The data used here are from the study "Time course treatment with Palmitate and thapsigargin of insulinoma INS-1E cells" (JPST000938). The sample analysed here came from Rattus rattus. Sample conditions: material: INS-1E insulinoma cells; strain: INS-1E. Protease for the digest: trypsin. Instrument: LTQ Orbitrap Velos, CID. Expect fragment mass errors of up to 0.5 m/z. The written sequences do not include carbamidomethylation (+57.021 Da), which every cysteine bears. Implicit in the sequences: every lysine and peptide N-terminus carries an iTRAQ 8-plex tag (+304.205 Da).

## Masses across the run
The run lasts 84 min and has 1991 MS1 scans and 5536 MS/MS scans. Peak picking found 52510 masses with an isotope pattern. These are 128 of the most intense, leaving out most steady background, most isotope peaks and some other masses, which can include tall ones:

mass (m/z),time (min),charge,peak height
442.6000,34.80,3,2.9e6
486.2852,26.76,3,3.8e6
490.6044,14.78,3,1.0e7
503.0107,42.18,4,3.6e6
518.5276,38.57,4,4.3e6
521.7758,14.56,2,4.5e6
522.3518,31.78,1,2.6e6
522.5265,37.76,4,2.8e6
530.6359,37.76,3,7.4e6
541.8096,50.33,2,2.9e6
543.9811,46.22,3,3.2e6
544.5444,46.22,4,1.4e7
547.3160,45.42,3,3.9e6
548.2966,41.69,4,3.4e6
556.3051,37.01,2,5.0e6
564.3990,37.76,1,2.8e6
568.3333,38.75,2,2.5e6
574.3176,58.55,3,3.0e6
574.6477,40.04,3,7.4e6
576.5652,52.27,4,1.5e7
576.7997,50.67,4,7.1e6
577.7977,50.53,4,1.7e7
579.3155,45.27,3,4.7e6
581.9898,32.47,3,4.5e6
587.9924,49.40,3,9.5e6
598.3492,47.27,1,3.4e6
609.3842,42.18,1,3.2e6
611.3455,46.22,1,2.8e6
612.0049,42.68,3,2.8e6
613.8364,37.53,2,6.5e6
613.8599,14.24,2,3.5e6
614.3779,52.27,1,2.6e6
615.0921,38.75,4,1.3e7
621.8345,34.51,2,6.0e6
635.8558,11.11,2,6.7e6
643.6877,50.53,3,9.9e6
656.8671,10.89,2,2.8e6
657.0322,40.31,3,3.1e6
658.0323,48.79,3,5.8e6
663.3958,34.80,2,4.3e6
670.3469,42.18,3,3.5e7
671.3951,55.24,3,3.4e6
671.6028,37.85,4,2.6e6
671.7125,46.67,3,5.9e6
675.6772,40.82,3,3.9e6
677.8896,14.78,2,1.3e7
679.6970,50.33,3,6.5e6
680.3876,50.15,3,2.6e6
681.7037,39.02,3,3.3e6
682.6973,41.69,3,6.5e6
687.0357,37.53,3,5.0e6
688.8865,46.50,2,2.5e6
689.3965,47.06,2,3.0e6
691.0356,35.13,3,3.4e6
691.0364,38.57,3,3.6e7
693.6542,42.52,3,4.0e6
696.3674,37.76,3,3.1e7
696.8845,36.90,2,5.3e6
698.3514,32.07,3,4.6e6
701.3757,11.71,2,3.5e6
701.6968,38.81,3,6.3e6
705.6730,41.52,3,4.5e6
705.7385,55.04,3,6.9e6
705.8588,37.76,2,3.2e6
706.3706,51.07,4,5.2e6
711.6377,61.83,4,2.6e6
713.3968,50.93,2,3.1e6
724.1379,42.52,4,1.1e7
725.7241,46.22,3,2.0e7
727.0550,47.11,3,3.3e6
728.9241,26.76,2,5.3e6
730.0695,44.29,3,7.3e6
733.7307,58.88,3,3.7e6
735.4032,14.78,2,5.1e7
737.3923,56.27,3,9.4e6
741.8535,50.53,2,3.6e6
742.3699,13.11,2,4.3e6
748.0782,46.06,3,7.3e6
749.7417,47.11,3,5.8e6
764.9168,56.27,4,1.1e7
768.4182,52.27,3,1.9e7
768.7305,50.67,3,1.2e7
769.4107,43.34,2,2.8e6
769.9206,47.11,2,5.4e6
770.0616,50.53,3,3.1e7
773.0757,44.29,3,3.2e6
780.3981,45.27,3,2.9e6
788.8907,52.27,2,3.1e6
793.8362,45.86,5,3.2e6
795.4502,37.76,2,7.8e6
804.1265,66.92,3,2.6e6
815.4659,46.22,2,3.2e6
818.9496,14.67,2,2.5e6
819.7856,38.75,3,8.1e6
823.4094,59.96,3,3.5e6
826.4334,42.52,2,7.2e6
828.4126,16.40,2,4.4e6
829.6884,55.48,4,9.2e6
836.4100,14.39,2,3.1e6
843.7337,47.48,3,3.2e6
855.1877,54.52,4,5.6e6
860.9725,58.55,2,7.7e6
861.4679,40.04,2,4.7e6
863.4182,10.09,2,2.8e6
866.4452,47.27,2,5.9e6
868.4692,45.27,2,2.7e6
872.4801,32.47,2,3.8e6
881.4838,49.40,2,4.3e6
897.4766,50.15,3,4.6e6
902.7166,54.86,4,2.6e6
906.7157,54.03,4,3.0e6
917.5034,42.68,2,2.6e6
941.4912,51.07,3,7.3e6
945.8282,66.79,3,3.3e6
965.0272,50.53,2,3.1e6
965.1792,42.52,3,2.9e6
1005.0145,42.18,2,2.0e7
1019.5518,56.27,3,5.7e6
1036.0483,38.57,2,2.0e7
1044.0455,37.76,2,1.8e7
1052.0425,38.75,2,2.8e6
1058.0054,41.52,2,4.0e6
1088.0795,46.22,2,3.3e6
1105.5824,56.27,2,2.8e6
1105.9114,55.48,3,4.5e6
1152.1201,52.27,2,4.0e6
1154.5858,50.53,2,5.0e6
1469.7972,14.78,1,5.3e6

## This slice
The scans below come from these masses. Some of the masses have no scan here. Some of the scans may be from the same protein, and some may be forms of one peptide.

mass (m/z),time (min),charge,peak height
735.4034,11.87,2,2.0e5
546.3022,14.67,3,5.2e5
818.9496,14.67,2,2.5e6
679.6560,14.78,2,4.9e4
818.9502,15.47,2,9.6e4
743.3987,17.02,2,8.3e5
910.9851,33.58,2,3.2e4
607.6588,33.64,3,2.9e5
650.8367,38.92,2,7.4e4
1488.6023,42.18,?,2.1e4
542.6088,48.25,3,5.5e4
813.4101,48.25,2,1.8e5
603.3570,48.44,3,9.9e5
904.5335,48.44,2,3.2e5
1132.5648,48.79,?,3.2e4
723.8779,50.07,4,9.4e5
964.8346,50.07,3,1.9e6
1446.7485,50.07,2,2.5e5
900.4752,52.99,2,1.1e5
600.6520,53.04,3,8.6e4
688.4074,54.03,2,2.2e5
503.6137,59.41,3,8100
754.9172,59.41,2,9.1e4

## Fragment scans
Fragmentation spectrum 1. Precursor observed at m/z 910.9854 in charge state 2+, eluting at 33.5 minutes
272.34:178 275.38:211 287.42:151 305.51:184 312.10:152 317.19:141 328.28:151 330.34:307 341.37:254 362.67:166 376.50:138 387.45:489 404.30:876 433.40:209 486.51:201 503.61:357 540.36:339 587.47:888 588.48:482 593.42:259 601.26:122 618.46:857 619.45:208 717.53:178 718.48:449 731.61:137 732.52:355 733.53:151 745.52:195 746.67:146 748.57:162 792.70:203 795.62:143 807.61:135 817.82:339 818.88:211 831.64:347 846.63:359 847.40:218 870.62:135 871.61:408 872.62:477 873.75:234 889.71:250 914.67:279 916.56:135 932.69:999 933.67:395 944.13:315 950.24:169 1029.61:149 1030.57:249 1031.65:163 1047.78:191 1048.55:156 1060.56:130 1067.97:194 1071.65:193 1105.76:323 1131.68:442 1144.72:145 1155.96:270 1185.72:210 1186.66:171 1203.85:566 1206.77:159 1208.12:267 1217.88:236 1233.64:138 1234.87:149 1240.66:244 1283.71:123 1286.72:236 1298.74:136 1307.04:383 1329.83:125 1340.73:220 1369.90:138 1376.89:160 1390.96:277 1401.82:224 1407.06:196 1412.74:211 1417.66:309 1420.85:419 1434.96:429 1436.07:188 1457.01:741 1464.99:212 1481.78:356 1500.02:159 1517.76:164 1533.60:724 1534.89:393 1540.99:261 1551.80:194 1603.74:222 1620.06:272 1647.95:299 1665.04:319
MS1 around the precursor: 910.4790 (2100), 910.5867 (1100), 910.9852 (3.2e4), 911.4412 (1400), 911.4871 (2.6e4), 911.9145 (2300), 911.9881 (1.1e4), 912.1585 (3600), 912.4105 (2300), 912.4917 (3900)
Labelled peaks:
ion	m/z
y3	387.45
y5	587.47
y8	932.69
y9	1047.78
y10	1203.85
y12	1417.66
b1	404.30
b2	503.61
b3	618.46
b5	889.71
b7	1105.76
b8	1234.87
b10	1434.96
y8-18	914.67
y9-18	1029.61
y10-18	1185.72
b5-18	871.61
b5-17	872.62
a1	376.50
b3 isotope	619.45
b5-17 isotope	873.75
y8 isotope	933.67
y10-18 isotope	1186.66
b10 isotope	1436.07
Rank 1: VVDRDSEEAEVIR
Chance of being right: 99%
Protein: Poly [ADP-ribose] polymerase 1 (Parp1, P27008, Rattus norvegicus)

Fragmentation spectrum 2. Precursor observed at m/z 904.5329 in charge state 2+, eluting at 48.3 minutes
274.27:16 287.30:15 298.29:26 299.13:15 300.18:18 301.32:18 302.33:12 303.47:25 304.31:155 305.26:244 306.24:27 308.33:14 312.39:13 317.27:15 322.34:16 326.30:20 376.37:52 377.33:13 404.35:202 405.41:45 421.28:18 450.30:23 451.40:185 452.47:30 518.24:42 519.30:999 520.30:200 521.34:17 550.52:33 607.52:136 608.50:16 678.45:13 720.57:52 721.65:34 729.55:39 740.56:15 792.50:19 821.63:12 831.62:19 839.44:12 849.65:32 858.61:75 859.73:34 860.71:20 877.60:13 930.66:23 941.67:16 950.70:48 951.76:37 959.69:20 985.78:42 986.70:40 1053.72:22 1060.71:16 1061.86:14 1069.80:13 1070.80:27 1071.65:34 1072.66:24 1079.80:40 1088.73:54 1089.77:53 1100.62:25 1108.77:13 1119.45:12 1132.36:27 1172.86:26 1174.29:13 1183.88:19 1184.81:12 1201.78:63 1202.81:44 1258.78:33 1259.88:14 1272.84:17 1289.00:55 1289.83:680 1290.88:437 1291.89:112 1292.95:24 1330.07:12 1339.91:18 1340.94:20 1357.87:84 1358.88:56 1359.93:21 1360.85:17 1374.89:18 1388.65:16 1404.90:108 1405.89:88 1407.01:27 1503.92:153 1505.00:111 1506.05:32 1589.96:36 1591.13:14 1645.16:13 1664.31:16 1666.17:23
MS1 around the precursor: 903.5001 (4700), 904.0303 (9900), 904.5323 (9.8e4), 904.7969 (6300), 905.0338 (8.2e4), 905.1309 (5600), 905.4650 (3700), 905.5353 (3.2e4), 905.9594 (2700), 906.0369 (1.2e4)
Labelled peaks:
ion	m/z
y1	451.40
y2	550.52
y3	607.52
y4	720.57
y5	849.65
y6	950.70
y7	1079.80
y9	1289.83
y10	1404.90
b1	404.35
b2	519.30
b4	729.55
b5	858.61
b6	959.69
b7	1088.73
b8	1201.78
b9	1258.78
b10	1357.87
b7-18	1070.80
b7-17	1071.65
a1	376.37
b1 isotope	405.41
y1 isotope	452.47
b2 isotope	520.30
y3 isotope	608.50
b5 isotope	859.73
y6 isotope	951.76
b7-17 isotope	1072.66
b8 isotope	1202.81
b9 isotope	1259.88
y9 isotope	1290.88
b10 isotope	1358.88
y10 isotope	1405.89
Rank 1: VDPLETEIGVK
Chance of being right: 99%
Protein: Ubiquitin-protein ligase E3A (Ube3a, A0ABK0L068, Rattus norvegicus)

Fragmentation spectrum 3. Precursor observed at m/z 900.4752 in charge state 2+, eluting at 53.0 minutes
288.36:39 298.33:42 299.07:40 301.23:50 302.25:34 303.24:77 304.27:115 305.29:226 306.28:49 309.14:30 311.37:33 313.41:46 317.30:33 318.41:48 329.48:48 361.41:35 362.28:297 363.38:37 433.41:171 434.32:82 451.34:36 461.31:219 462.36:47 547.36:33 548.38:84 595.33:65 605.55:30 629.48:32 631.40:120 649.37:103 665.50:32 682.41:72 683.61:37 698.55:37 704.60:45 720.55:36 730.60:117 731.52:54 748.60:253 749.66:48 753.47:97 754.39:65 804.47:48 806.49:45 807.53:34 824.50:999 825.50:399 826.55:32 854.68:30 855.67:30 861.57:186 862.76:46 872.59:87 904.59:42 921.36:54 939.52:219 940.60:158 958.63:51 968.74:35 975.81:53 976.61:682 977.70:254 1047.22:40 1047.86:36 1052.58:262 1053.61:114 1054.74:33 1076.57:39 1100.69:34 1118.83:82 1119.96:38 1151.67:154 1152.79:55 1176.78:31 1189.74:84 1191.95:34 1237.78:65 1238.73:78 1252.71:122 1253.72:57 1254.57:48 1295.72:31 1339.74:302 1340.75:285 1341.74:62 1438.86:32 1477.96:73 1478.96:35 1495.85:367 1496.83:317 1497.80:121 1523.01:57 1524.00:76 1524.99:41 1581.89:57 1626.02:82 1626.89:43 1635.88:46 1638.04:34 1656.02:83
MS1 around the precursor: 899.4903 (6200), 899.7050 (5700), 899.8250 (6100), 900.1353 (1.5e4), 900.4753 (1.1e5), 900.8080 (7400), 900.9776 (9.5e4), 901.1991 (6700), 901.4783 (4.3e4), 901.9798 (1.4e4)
Labelled peaks:
ion	m/z
y5	595.33
y6	682.41
y7	753.47
y8	824.50
y9	939.52
y10	1052.58
y11	1151.67
y12	1252.71
y13	1339.74
y14	1438.86
b1	362.28
b2	461.31
b3	548.38
b4	649.37
b5	748.60
b6	861.57
b7	976.61
b9	1118.83
b14	1626.02
y8-18	806.49
b4-18	631.40
b5-18	730.60
b7-18	958.63
b9-18	1100.69
a2	433.41
a5	720.55
b1 isotope	363.38
b2 isotope	462.36
b5 isotope	749.66
y8 isotope	825.50
b6 isotope	862.76
y9 isotope	940.60
b7 isotope	977.70
y10 isotope	1053.61
b9 isotope	1119.96
y11 isotope	1152.79
y12 isotope	1253.72
y13 isotope	1340.75
b14 isotope	1626.89
Rank 1: GVSTVIDAASGTFDR
Chance of being right: 99%
Protein: BCAS3 microtubule associated cell migration factor (Bcas3, A0A8I6GK77, Rattus norvegicus)

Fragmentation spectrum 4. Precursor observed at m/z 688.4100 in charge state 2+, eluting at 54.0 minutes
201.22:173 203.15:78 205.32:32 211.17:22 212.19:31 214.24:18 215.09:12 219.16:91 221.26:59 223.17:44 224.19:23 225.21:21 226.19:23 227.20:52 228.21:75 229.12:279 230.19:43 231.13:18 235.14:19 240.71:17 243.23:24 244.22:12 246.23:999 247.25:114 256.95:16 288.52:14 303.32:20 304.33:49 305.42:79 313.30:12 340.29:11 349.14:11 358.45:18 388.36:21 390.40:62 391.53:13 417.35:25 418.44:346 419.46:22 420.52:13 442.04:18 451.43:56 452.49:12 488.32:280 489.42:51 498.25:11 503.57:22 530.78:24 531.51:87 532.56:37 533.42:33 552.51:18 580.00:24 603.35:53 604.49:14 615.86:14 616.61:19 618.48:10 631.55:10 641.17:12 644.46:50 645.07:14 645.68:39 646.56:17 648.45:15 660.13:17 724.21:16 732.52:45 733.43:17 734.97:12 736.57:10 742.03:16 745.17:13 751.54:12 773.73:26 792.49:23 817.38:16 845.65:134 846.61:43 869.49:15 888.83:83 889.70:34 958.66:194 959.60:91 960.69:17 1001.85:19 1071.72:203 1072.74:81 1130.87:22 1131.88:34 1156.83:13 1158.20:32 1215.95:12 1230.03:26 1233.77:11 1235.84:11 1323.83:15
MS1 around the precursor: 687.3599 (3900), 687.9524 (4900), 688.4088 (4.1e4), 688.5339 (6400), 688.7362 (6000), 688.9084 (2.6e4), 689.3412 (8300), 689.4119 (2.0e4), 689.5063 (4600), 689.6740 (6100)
Labelled peaks:
ion	m/z
y2	246.23
y4	488.32
y5	603.35
y6	732.52
y7	845.65
y8	958.66
b1	418.44
b2	531.51
b3	644.46
b4	773.73
b5	888.83
b7	1130.87
y2-18	228.21
y2-17	229.12
a1	390.40
a2	503.57
b1 isotope	419.46
y4 isotope	489.42
b2 isotope	532.56
y5 isotope	604.49
y6 isotope	733.43
y7 isotope	846.61
b5 isotope	889.70
y8 isotope	959.60
Rank 1: LLIEDLEAR
Chance of being right: 99%
Protein: NADH dehydrogenase [ubiquinone] 1 alpha subcomplex subunit 13 (Yjefn3, A0ABK0LD16, Rattus norvegicus)

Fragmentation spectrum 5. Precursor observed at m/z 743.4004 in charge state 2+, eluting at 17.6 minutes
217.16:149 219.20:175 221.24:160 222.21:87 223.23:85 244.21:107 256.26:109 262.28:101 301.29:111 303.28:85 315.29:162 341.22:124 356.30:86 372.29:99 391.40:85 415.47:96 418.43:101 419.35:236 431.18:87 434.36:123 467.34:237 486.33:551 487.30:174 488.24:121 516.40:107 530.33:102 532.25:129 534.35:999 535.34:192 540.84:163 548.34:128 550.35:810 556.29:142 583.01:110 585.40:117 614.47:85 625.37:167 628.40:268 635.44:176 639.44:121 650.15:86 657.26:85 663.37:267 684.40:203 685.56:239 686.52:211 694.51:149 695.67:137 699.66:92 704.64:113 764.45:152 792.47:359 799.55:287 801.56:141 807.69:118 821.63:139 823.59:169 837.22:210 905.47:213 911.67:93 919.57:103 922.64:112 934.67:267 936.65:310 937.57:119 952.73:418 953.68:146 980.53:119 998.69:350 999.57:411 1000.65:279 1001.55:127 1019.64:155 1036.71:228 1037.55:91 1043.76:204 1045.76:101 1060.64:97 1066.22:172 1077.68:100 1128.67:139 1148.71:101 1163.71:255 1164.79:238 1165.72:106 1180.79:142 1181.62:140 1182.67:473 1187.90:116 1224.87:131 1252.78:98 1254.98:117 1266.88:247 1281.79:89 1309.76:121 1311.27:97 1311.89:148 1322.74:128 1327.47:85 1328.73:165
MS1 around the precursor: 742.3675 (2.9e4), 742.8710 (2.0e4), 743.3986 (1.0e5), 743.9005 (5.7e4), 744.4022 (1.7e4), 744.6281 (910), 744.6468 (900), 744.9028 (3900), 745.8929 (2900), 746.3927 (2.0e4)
Labelled peaks: no ion series assigned
Rank 1: unassigned

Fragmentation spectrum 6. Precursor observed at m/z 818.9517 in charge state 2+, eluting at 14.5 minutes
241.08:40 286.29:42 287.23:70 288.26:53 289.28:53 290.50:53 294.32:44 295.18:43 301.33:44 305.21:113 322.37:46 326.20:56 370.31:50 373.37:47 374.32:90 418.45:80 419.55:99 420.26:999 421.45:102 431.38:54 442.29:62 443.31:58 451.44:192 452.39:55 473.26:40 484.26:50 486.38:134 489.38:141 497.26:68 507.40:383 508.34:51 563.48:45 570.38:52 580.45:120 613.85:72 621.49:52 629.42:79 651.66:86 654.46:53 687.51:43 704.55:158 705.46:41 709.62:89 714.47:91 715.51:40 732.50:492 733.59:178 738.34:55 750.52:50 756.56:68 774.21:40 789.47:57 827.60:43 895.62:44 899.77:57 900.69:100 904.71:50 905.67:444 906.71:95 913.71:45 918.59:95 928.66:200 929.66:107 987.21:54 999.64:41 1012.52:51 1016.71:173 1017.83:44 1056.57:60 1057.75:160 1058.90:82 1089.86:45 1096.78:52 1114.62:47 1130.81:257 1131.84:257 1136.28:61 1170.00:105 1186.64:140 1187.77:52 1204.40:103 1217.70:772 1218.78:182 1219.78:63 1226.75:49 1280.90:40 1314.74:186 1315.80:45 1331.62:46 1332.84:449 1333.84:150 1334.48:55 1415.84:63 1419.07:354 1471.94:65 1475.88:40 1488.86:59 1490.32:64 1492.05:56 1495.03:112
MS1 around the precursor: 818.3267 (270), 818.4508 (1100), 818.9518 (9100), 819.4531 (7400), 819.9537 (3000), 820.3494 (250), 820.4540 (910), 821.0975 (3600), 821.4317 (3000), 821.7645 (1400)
Labelled peaks:
ion	m/z
y1	451.44
y2	580.45
y3	709.62
y5	905.67
y7	1130.81
y8	1217.70
b1	420.26
b2	507.40
b4	732.50
b6	928.66
b7	1057.75
b8	1186.64
y2-17	563.48
y6-17	1016.71
b2-18	489.38
b4-18	714.47
b1 isotope	421.45
y1 isotope	452.39
b2 isotope	508.34
b4 isotope	733.59
y5 isotope	906.71
b6 isotope	929.66
y6-17 isotope	1017.83
b7 isotope	1058.90
b8 isotope	1187.77
y8 isotope	1218.78
Rank 1: DSPQPVEEK
Chance of being right: 99%
Protein: RCG37273, isoform CRA_a (Uqcc1, M0RAB6, Rattus norvegicus)

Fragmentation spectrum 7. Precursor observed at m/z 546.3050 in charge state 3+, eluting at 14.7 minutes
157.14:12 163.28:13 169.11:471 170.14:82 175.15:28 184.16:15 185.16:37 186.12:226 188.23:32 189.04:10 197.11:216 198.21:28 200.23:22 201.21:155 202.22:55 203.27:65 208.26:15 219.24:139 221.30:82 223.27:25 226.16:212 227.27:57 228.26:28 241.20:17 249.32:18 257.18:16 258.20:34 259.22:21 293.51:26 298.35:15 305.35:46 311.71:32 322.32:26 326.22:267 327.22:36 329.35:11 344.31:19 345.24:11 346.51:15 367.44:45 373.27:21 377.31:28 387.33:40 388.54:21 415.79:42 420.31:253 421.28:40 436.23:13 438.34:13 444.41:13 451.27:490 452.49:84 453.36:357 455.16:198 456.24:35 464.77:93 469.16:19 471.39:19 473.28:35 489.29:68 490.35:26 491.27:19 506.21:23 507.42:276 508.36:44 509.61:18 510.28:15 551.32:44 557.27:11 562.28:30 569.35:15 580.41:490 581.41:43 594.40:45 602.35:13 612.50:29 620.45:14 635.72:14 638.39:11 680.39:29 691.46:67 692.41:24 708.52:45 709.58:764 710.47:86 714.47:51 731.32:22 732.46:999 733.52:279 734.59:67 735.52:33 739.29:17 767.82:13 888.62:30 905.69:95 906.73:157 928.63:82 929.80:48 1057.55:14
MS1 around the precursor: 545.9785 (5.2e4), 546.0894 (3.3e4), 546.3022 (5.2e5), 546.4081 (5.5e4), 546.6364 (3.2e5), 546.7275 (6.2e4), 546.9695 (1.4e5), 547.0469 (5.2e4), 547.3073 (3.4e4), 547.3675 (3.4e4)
The same neutral mass as scan 6, in a different charge state and at about the same time. The peaks in common include scan 6's b1, b2, b4, b6, y1, y2, y3 and y5.
Labelled peaks:
ion	m/z
y1	451.27
y1(2+)	226.16
y2	580.41
y3	709.58
y5	905.69
y5(2+)	453.36
b1	420.31
b2	507.42
b4	732.46
b6	928.63
b6(2+)	464.77
y3-18	691.46
y5-17	888.62
b4-18	714.47
b1 isotope	421.28
y2 isotope	581.41
y3-18 isotope	692.41
y3 isotope	710.47
b4 isotope	733.52
b6 isotope	929.80
Rank 1: DSPQPVEEK
Chance of being right: 99%
Protein: RCG37273, isoform CRA_a (Uqcc1, M0RAB6, Rattus norvegicus)

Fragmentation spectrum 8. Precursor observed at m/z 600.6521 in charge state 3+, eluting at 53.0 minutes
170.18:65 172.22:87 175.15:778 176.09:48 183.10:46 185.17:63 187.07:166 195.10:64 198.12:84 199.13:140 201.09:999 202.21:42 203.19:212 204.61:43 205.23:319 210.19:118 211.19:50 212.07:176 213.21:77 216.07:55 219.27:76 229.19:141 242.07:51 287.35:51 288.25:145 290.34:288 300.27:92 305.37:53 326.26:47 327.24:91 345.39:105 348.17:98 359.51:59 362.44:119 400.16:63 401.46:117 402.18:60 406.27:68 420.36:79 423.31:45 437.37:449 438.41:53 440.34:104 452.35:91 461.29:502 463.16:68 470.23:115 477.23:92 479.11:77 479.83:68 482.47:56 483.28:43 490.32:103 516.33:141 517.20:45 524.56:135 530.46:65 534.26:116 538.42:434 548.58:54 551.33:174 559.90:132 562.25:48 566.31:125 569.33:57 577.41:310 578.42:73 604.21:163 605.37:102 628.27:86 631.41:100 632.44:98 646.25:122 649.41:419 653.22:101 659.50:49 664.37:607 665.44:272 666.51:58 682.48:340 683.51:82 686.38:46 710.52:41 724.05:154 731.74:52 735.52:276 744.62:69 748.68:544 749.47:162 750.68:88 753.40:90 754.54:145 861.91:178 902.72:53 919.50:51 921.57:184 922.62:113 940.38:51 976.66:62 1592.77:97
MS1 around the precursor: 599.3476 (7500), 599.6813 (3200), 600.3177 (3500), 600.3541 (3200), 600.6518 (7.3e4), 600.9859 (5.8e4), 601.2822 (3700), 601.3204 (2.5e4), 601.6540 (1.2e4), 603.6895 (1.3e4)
The same neutral mass as scan 3, in a different charge state and at about the same time. The peaks in common include that scan's b2, b3, b4, b5, b6, b7, y6 and y7.
Labelled peaks:
ion	m/z
y1	175.15
y2	290.34
y3	437.37
y3(2+)	219.27
y4	538.42
y6	682.48
y7	753.40
y9(2+)	470.23
b1	362.44
b2	461.29
b3	548.58
b4	649.41
b5	748.68
b6	861.91
b7	976.66
b8(2+)	524.56
b9(2+)	559.90
y3-17	420.36
y5-18	577.41
y6-18	664.37
y7-18	735.52
y9-18	921.57
b3-18	530.46
y3 isotope	438.41
y6-18 isotope	665.44
y6 isotope	683.51
y9-18 isotope	922.62
Rank 1: GVSTVIDAASGTFDR
Chance of being right: 99%
Protein: BCAS3 microtubule associated cell migration factor (Bcas3, A0A8I6GK77, Rattus norvegicus)

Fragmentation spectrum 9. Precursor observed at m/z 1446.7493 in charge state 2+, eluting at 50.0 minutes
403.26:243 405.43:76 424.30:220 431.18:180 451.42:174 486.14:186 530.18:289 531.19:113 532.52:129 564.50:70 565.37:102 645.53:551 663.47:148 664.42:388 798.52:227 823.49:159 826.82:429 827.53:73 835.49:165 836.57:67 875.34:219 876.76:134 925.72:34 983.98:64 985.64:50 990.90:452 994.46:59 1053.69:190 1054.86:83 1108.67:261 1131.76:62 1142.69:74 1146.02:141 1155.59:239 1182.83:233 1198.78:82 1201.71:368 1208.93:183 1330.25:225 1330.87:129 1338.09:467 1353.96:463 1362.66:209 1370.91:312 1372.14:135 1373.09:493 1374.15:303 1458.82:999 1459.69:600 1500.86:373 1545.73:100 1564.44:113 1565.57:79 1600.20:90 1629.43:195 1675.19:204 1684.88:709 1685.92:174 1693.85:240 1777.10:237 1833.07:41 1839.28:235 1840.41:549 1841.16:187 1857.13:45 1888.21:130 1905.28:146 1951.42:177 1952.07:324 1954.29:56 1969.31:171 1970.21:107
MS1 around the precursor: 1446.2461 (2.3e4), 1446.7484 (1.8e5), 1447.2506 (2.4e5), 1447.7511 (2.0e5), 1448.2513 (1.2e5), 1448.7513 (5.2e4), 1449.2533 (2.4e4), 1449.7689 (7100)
Labelled peaks:
ion	m/z
y1	451.42
y5	876.76
y6	990.90
y8	1208.93
y9	1338.09
y13	1840.41
b4	663.47
b5	826.82
b6	925.72
b7	1053.69
b10	1458.82
b12	1684.88
y12-18	1675.19
b4-18	645.53
b8-18	1182.83
b7 isotope	1054.86
b10 isotope	1459.69
b12 isotope	1685.92
Rank 1: TGEAYVQFEEPEM[+15.9949]ANQALLK
Chance of being right: 99%
Protein: G-rich sequence factor 1 (Grsf1, A0A8I6G4I5, Rattus norvegicus)

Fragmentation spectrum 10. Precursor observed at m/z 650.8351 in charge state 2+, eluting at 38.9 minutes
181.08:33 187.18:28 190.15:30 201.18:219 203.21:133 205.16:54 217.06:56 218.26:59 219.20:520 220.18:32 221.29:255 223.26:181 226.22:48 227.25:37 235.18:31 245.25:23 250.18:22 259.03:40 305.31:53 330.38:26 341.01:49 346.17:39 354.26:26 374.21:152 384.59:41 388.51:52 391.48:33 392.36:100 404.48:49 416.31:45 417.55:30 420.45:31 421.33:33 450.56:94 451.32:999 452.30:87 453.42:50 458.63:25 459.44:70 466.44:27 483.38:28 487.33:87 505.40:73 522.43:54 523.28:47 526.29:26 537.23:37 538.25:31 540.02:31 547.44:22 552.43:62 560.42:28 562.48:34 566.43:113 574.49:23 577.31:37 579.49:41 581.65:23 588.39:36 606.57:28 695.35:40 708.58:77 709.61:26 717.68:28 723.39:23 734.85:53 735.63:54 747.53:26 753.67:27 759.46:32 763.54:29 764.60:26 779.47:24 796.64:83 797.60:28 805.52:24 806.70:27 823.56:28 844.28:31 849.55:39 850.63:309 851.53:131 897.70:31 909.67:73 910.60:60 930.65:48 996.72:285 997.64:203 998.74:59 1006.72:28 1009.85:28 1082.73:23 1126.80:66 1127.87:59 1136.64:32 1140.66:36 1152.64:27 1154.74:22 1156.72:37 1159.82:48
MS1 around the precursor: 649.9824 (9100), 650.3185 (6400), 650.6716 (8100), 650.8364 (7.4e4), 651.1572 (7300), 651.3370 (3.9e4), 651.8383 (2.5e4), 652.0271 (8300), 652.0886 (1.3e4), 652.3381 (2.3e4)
Labelled peaks:
ion	m/z
y3	451.32
y4	566.43
y6	796.64
y7	909.67
b1	392.36
b2	505.40
b3	606.57
b4	735.63
b5	850.63
b7	1126.80
b2-18	487.33
y3 isotope	452.30
y6 isotope	797.60
b5 isotope	851.53
b7 isotope	1127.87
Rank 1: SLTEDFER
Chance of being right: 99%
Protein: Coiled-coil serine-rich protein 1 (Ccser1, D3ZTW6, Rattus norvegicus)

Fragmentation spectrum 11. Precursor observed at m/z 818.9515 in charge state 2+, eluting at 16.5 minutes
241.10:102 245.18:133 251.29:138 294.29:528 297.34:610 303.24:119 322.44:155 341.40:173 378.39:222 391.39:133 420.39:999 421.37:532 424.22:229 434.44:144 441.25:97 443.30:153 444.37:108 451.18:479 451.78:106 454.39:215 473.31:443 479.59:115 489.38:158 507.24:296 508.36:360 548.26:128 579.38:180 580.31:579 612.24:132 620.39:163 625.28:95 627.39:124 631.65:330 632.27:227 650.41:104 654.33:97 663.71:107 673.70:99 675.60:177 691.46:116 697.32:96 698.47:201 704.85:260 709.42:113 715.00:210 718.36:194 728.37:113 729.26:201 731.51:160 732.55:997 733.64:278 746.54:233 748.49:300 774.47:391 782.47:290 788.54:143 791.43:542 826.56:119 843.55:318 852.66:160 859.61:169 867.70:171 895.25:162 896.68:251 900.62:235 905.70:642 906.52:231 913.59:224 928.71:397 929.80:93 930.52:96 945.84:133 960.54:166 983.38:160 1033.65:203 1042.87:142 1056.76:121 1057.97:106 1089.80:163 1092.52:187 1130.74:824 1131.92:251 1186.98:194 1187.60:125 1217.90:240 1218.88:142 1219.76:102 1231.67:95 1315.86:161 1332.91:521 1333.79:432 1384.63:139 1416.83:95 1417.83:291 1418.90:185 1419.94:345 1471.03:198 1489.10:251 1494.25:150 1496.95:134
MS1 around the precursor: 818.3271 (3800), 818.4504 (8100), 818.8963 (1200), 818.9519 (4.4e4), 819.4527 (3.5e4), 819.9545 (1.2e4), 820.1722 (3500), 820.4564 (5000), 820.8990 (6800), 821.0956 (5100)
The same precursor as scan 6, but 2 min later. Shared peaks include that scan's b4, b6, y1, y2, y3, y5, y7 and y8.
Labelled peaks:
ion	m/z
y1	451.18
y2	580.31
y3	709.42
y5	905.70
y6	1033.65
y7	1130.74
y8	1217.90
b1	420.39
b2	507.24
b4	732.55
b6	928.71
y1-17	434.44
y3-18	691.46
b2-18	489.38
b4 isotope	733.64
y5 isotope	906.52
b6 isotope	929.80
y7 isotope	1131.92
y8 isotope	1218.88
Rank 1: DSPQPVEEK
Chance of being right: 99%
Protein: RCG37273, isoform CRA_a (Uqcc1, M0RAB6, Rattus norvegicus)

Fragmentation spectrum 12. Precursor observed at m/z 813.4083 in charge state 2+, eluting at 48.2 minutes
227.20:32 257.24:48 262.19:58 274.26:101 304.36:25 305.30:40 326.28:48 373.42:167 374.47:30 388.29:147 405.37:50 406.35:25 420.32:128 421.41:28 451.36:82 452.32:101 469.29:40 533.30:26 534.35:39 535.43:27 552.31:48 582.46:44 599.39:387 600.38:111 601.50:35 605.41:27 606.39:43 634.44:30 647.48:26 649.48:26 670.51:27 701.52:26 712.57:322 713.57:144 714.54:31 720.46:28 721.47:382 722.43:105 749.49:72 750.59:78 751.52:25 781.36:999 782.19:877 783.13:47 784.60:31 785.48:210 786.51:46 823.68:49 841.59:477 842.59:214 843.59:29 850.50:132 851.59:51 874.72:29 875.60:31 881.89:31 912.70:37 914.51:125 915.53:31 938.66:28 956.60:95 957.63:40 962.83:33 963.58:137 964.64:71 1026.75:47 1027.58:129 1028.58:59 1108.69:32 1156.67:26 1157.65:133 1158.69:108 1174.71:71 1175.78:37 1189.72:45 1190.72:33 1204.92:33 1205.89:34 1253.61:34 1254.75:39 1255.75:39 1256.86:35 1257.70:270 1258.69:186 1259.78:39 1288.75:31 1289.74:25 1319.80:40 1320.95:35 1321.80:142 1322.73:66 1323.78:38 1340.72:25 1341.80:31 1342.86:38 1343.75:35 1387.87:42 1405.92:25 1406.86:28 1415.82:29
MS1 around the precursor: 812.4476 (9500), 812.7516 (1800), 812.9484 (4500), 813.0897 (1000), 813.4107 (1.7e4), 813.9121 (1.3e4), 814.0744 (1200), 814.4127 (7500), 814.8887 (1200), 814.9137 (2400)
Labelled peaks:
ion	m/z
y2	274.26
y3	373.42
y5	599.39
y6	712.57
y7	841.59
y8	956.60
y9	1174.71
b1	452.32
b2	670.51
b3	785.48
b4	914.51
b5	1027.58
b7	1253.61
y2-17	257.24
y5-17	582.46
y8-18	938.66
y9-18	1156.67
y9-17	1157.65
y3 isotope	374.47
y5 isotope	600.38
y6 isotope	713.57
b3 isotope	786.51
y7 isotope	842.59
b4 isotope	915.53
y8 isotope	957.63
b5 isotope	1028.58
y9-17 isotope	1158.69
y9 isotope	1175.78
Rank 1: M[+15.9949]W[+31.9898]DELPEVVR
Chance of being right: 90%
Protein: D-beta-hydroxybutyrate dehydrogenase, mitochondrial (Bdh1, P29147, Rattus norvegicus)

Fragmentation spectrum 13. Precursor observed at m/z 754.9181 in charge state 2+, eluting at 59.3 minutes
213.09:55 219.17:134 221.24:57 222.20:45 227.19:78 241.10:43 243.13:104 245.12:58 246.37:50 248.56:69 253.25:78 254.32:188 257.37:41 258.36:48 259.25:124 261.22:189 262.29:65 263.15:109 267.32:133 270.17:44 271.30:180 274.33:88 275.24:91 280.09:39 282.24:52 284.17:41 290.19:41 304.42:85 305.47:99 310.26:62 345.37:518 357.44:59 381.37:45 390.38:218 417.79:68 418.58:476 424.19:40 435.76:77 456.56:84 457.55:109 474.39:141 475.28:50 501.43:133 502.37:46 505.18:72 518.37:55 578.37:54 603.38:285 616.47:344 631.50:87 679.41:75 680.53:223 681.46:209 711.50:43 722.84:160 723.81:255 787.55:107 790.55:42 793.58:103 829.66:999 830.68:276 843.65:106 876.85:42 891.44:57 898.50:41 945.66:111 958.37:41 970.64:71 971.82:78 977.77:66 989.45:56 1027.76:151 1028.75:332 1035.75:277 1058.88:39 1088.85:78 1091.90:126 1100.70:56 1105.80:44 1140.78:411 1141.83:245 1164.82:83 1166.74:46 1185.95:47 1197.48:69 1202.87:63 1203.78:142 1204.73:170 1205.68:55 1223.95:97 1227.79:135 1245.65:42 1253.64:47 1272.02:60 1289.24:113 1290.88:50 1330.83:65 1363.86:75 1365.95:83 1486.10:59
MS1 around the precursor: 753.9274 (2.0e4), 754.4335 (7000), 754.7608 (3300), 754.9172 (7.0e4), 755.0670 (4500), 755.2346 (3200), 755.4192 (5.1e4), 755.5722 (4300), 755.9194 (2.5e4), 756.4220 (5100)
Labelled peaks:
ion	m/z
y3	345.37
y4	474.39
y5	603.38
y7	829.66
b1	418.58
b3	680.53
b4	793.58
b6	1035.75
b7	1164.82
y2-17	271.30
b8-18	1203.78
a1	390.38
y4 isotope	475.28
y7 isotope	830.68
Rank 1: LM[+15.9949]DLLEEGLR
Chance of being right: 98%
Protein: Arginine--tRNA ligase, cytoplasmic (Rars1, P40329, Rattus norvegicus)

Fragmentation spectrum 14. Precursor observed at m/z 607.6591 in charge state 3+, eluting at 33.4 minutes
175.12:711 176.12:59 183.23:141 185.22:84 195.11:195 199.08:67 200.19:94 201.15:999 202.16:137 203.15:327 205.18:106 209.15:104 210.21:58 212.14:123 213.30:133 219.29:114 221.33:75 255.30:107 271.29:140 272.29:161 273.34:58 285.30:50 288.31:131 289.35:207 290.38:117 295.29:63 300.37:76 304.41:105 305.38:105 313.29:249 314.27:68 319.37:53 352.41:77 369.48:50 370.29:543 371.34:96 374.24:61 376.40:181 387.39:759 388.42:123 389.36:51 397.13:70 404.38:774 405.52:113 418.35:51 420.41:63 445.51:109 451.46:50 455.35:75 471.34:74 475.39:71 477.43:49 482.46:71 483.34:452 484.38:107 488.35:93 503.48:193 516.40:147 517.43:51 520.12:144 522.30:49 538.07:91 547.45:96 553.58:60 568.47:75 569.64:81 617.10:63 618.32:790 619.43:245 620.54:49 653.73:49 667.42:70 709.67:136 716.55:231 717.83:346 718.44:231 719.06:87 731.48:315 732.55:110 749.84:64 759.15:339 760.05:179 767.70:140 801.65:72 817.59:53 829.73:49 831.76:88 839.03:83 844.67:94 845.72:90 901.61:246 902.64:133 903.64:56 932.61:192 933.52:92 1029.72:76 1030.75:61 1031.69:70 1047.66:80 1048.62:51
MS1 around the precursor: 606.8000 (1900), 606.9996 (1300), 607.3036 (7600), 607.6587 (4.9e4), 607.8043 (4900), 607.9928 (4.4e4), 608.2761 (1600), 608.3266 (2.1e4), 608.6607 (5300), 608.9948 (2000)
The same neutral mass as scan 1, at another charge and at about the same time. The peaks in common include that scan's b1, b2, y3, y8 and y9.
Labelled peaks:
ion	m/z
y1	175.12
y2	288.31
y3	387.39
y4	516.40
y6	716.55
y8	932.61
y9	1047.66
b1	404.38
b2	503.48
b5(2+)	445.51
b7(2+)	553.58
b10(2+)	717.83
b11(2+)	767.70
y2-17	271.29
a1	376.40
a2	475.39
y3 isotope	388.42
b1 isotope	405.52
y4 isotope	517.43
y8 isotope	933.52
y9 isotope	1048.62
Rank 1: VVDRDSEEAEVIR
Chance of being right: 99%
Protein: Poly [ADP-ribose] polymerase 1 (Parp1, P27008, Rattus norvegicus)

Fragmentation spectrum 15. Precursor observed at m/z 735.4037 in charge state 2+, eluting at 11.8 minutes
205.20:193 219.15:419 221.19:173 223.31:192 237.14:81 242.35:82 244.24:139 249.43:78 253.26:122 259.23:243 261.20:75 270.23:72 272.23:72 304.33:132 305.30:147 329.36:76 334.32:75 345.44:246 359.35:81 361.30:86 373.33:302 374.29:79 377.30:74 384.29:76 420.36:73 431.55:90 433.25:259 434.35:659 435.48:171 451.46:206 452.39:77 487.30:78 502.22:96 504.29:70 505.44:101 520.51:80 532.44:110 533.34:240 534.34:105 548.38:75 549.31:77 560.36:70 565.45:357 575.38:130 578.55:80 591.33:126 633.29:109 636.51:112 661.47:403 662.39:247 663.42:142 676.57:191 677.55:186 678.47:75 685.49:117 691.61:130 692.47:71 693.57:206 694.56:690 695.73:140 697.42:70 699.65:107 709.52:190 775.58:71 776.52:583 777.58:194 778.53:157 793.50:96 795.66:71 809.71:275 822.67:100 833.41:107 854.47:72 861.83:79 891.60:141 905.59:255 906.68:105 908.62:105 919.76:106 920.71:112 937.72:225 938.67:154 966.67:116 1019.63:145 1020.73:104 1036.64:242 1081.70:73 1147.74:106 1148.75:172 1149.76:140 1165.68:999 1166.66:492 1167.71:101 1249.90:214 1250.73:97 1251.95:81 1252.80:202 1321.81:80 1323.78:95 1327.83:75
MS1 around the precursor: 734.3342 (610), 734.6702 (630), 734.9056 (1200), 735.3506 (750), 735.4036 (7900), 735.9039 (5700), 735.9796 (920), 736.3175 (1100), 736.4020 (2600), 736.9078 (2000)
Labelled peaks:
ion	m/z
y1	451.46
y2	565.45
y3	694.56
y5	937.72
y6	1036.64
b1	434.35
b2	533.34
b3	661.47
b4	776.52
b5	905.59
b6	1019.63
y2-17	548.38
a2	505.44
b1 isotope	435.48
y1 isotope	452.39
b2 isotope	534.34
y3 isotope	695.73
b4 isotope	777.58
b5 isotope	906.68
y5 isotope	938.67
b6 isotope	1020.73
Rank 1: EVQDENK
Chance of being right: 99%
Protein: Kinectin 1 (Ktn1, A0A8I6A4W2, Rattus norvegicus)

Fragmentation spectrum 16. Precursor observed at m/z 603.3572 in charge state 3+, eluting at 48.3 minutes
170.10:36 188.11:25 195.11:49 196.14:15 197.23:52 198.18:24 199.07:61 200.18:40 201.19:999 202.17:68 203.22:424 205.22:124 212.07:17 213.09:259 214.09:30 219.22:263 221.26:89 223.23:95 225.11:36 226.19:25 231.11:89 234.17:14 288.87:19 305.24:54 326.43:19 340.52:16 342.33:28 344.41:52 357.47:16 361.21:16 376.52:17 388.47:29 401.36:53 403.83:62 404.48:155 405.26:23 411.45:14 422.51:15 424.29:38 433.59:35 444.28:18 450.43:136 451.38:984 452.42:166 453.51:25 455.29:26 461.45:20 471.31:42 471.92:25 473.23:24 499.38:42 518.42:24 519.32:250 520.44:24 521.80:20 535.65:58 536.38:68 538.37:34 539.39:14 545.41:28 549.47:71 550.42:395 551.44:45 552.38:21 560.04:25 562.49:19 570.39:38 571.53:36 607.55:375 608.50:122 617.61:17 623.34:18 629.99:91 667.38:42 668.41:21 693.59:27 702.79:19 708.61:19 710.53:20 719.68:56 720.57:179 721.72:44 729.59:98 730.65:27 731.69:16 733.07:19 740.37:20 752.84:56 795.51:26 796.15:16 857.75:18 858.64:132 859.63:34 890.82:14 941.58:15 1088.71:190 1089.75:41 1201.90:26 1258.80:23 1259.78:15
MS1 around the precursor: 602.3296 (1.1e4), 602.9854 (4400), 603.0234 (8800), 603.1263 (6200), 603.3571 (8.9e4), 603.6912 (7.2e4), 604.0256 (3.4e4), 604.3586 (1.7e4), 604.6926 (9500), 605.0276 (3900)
The same neutral mass as scan 2, at another charge and at about the same time. Recurring here: that scan's b5, b7, b8, b9, y1, y2, y3 and y4.
Labelled peaks:
ion	m/z
y1	451.38
y2	550.42
y3	607.55
y4	720.57
b1	404.48
b2	519.32
b4	729.59
b5	858.64
b7	1088.71
b8	1201.90
b9	1258.80
b9(2+)	629.99
y1 isotope	452.42
b2 isotope	520.44
y2 isotope	551.44
y3 isotope	608.50
y4 isotope	721.72
b4 isotope	730.65
b5 isotope	859.63
b7 isotope	1089.75
b9 isotope	1259.78
Rank 1: VDPLETEIGVK
Chance of being right: 99%
Protein: Ubiquitin-protein ligase E3A (Ube3a, A0ABK0L068, Rattus norvegicus)

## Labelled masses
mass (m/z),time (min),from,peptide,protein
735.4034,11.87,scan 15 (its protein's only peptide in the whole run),EVQDENK,Ktn1 (rests on one peptide)
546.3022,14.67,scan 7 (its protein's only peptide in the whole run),DSPQPVEEK,Uqcc1 (rests on one peptide)
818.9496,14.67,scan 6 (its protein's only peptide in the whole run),DSPQPVEEK,Uqcc1 (rests on one peptide)
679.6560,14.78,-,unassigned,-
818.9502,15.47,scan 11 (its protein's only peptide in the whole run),DSPQPVEEK,Uqcc1 (rests on one peptide)
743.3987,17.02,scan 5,unassigned,-
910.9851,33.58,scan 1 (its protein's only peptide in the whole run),VVDRDSEEAEVIR,Parp1 (rests on one peptide)
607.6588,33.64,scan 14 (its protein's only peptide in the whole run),VVDRDSEEAEVIR,Parp1 (rests on one peptide)
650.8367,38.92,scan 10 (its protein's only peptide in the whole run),SLTEDFER,Ccser1 (rests on one peptide)
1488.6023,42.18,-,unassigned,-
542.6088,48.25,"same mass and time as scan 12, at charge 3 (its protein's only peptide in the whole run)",M[+15.9949]W[+31.9898]DELPEVVR,Bdh1 (rests on one peptide)
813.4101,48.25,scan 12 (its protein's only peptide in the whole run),M[+15.9949]W[+31.9898]DELPEVVR,Bdh1 (rests on one peptide)
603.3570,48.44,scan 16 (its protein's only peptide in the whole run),VDPLETEIGVK,Ube3a (rests on one peptide)
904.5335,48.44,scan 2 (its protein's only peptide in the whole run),VDPLETEIGVK,Ube3a (rests on one peptide)
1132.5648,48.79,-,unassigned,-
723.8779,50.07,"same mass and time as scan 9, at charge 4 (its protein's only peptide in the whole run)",TGEAYVQFEEPEM[+15.9949]ANQALLK,Grsf1 (rests on one peptide)
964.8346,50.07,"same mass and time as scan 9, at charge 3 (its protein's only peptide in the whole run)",TGEAYVQFEEPEM[+15.9949]ANQALLK,Grsf1 (rests on one peptide)
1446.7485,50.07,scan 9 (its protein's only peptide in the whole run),TGEAYVQFEEPEM[+15.9949]ANQALLK,Grsf1 (rests on one peptide)
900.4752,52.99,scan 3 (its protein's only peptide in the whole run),GVSTVIDAASGTFDR,Bcas3 (rests on one peptide)
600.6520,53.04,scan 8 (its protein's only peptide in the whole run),GVSTVIDAASGTFDR,Bcas3 (rests on one peptide)
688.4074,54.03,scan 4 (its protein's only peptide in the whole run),LLIEDLEAR,Yjefn3 (rests on one peptide)
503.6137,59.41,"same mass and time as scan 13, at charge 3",LM[+15.9949]DLLEEGLR,Rars1
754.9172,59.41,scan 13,LM[+15.9949]DLLEEGLR,Rars1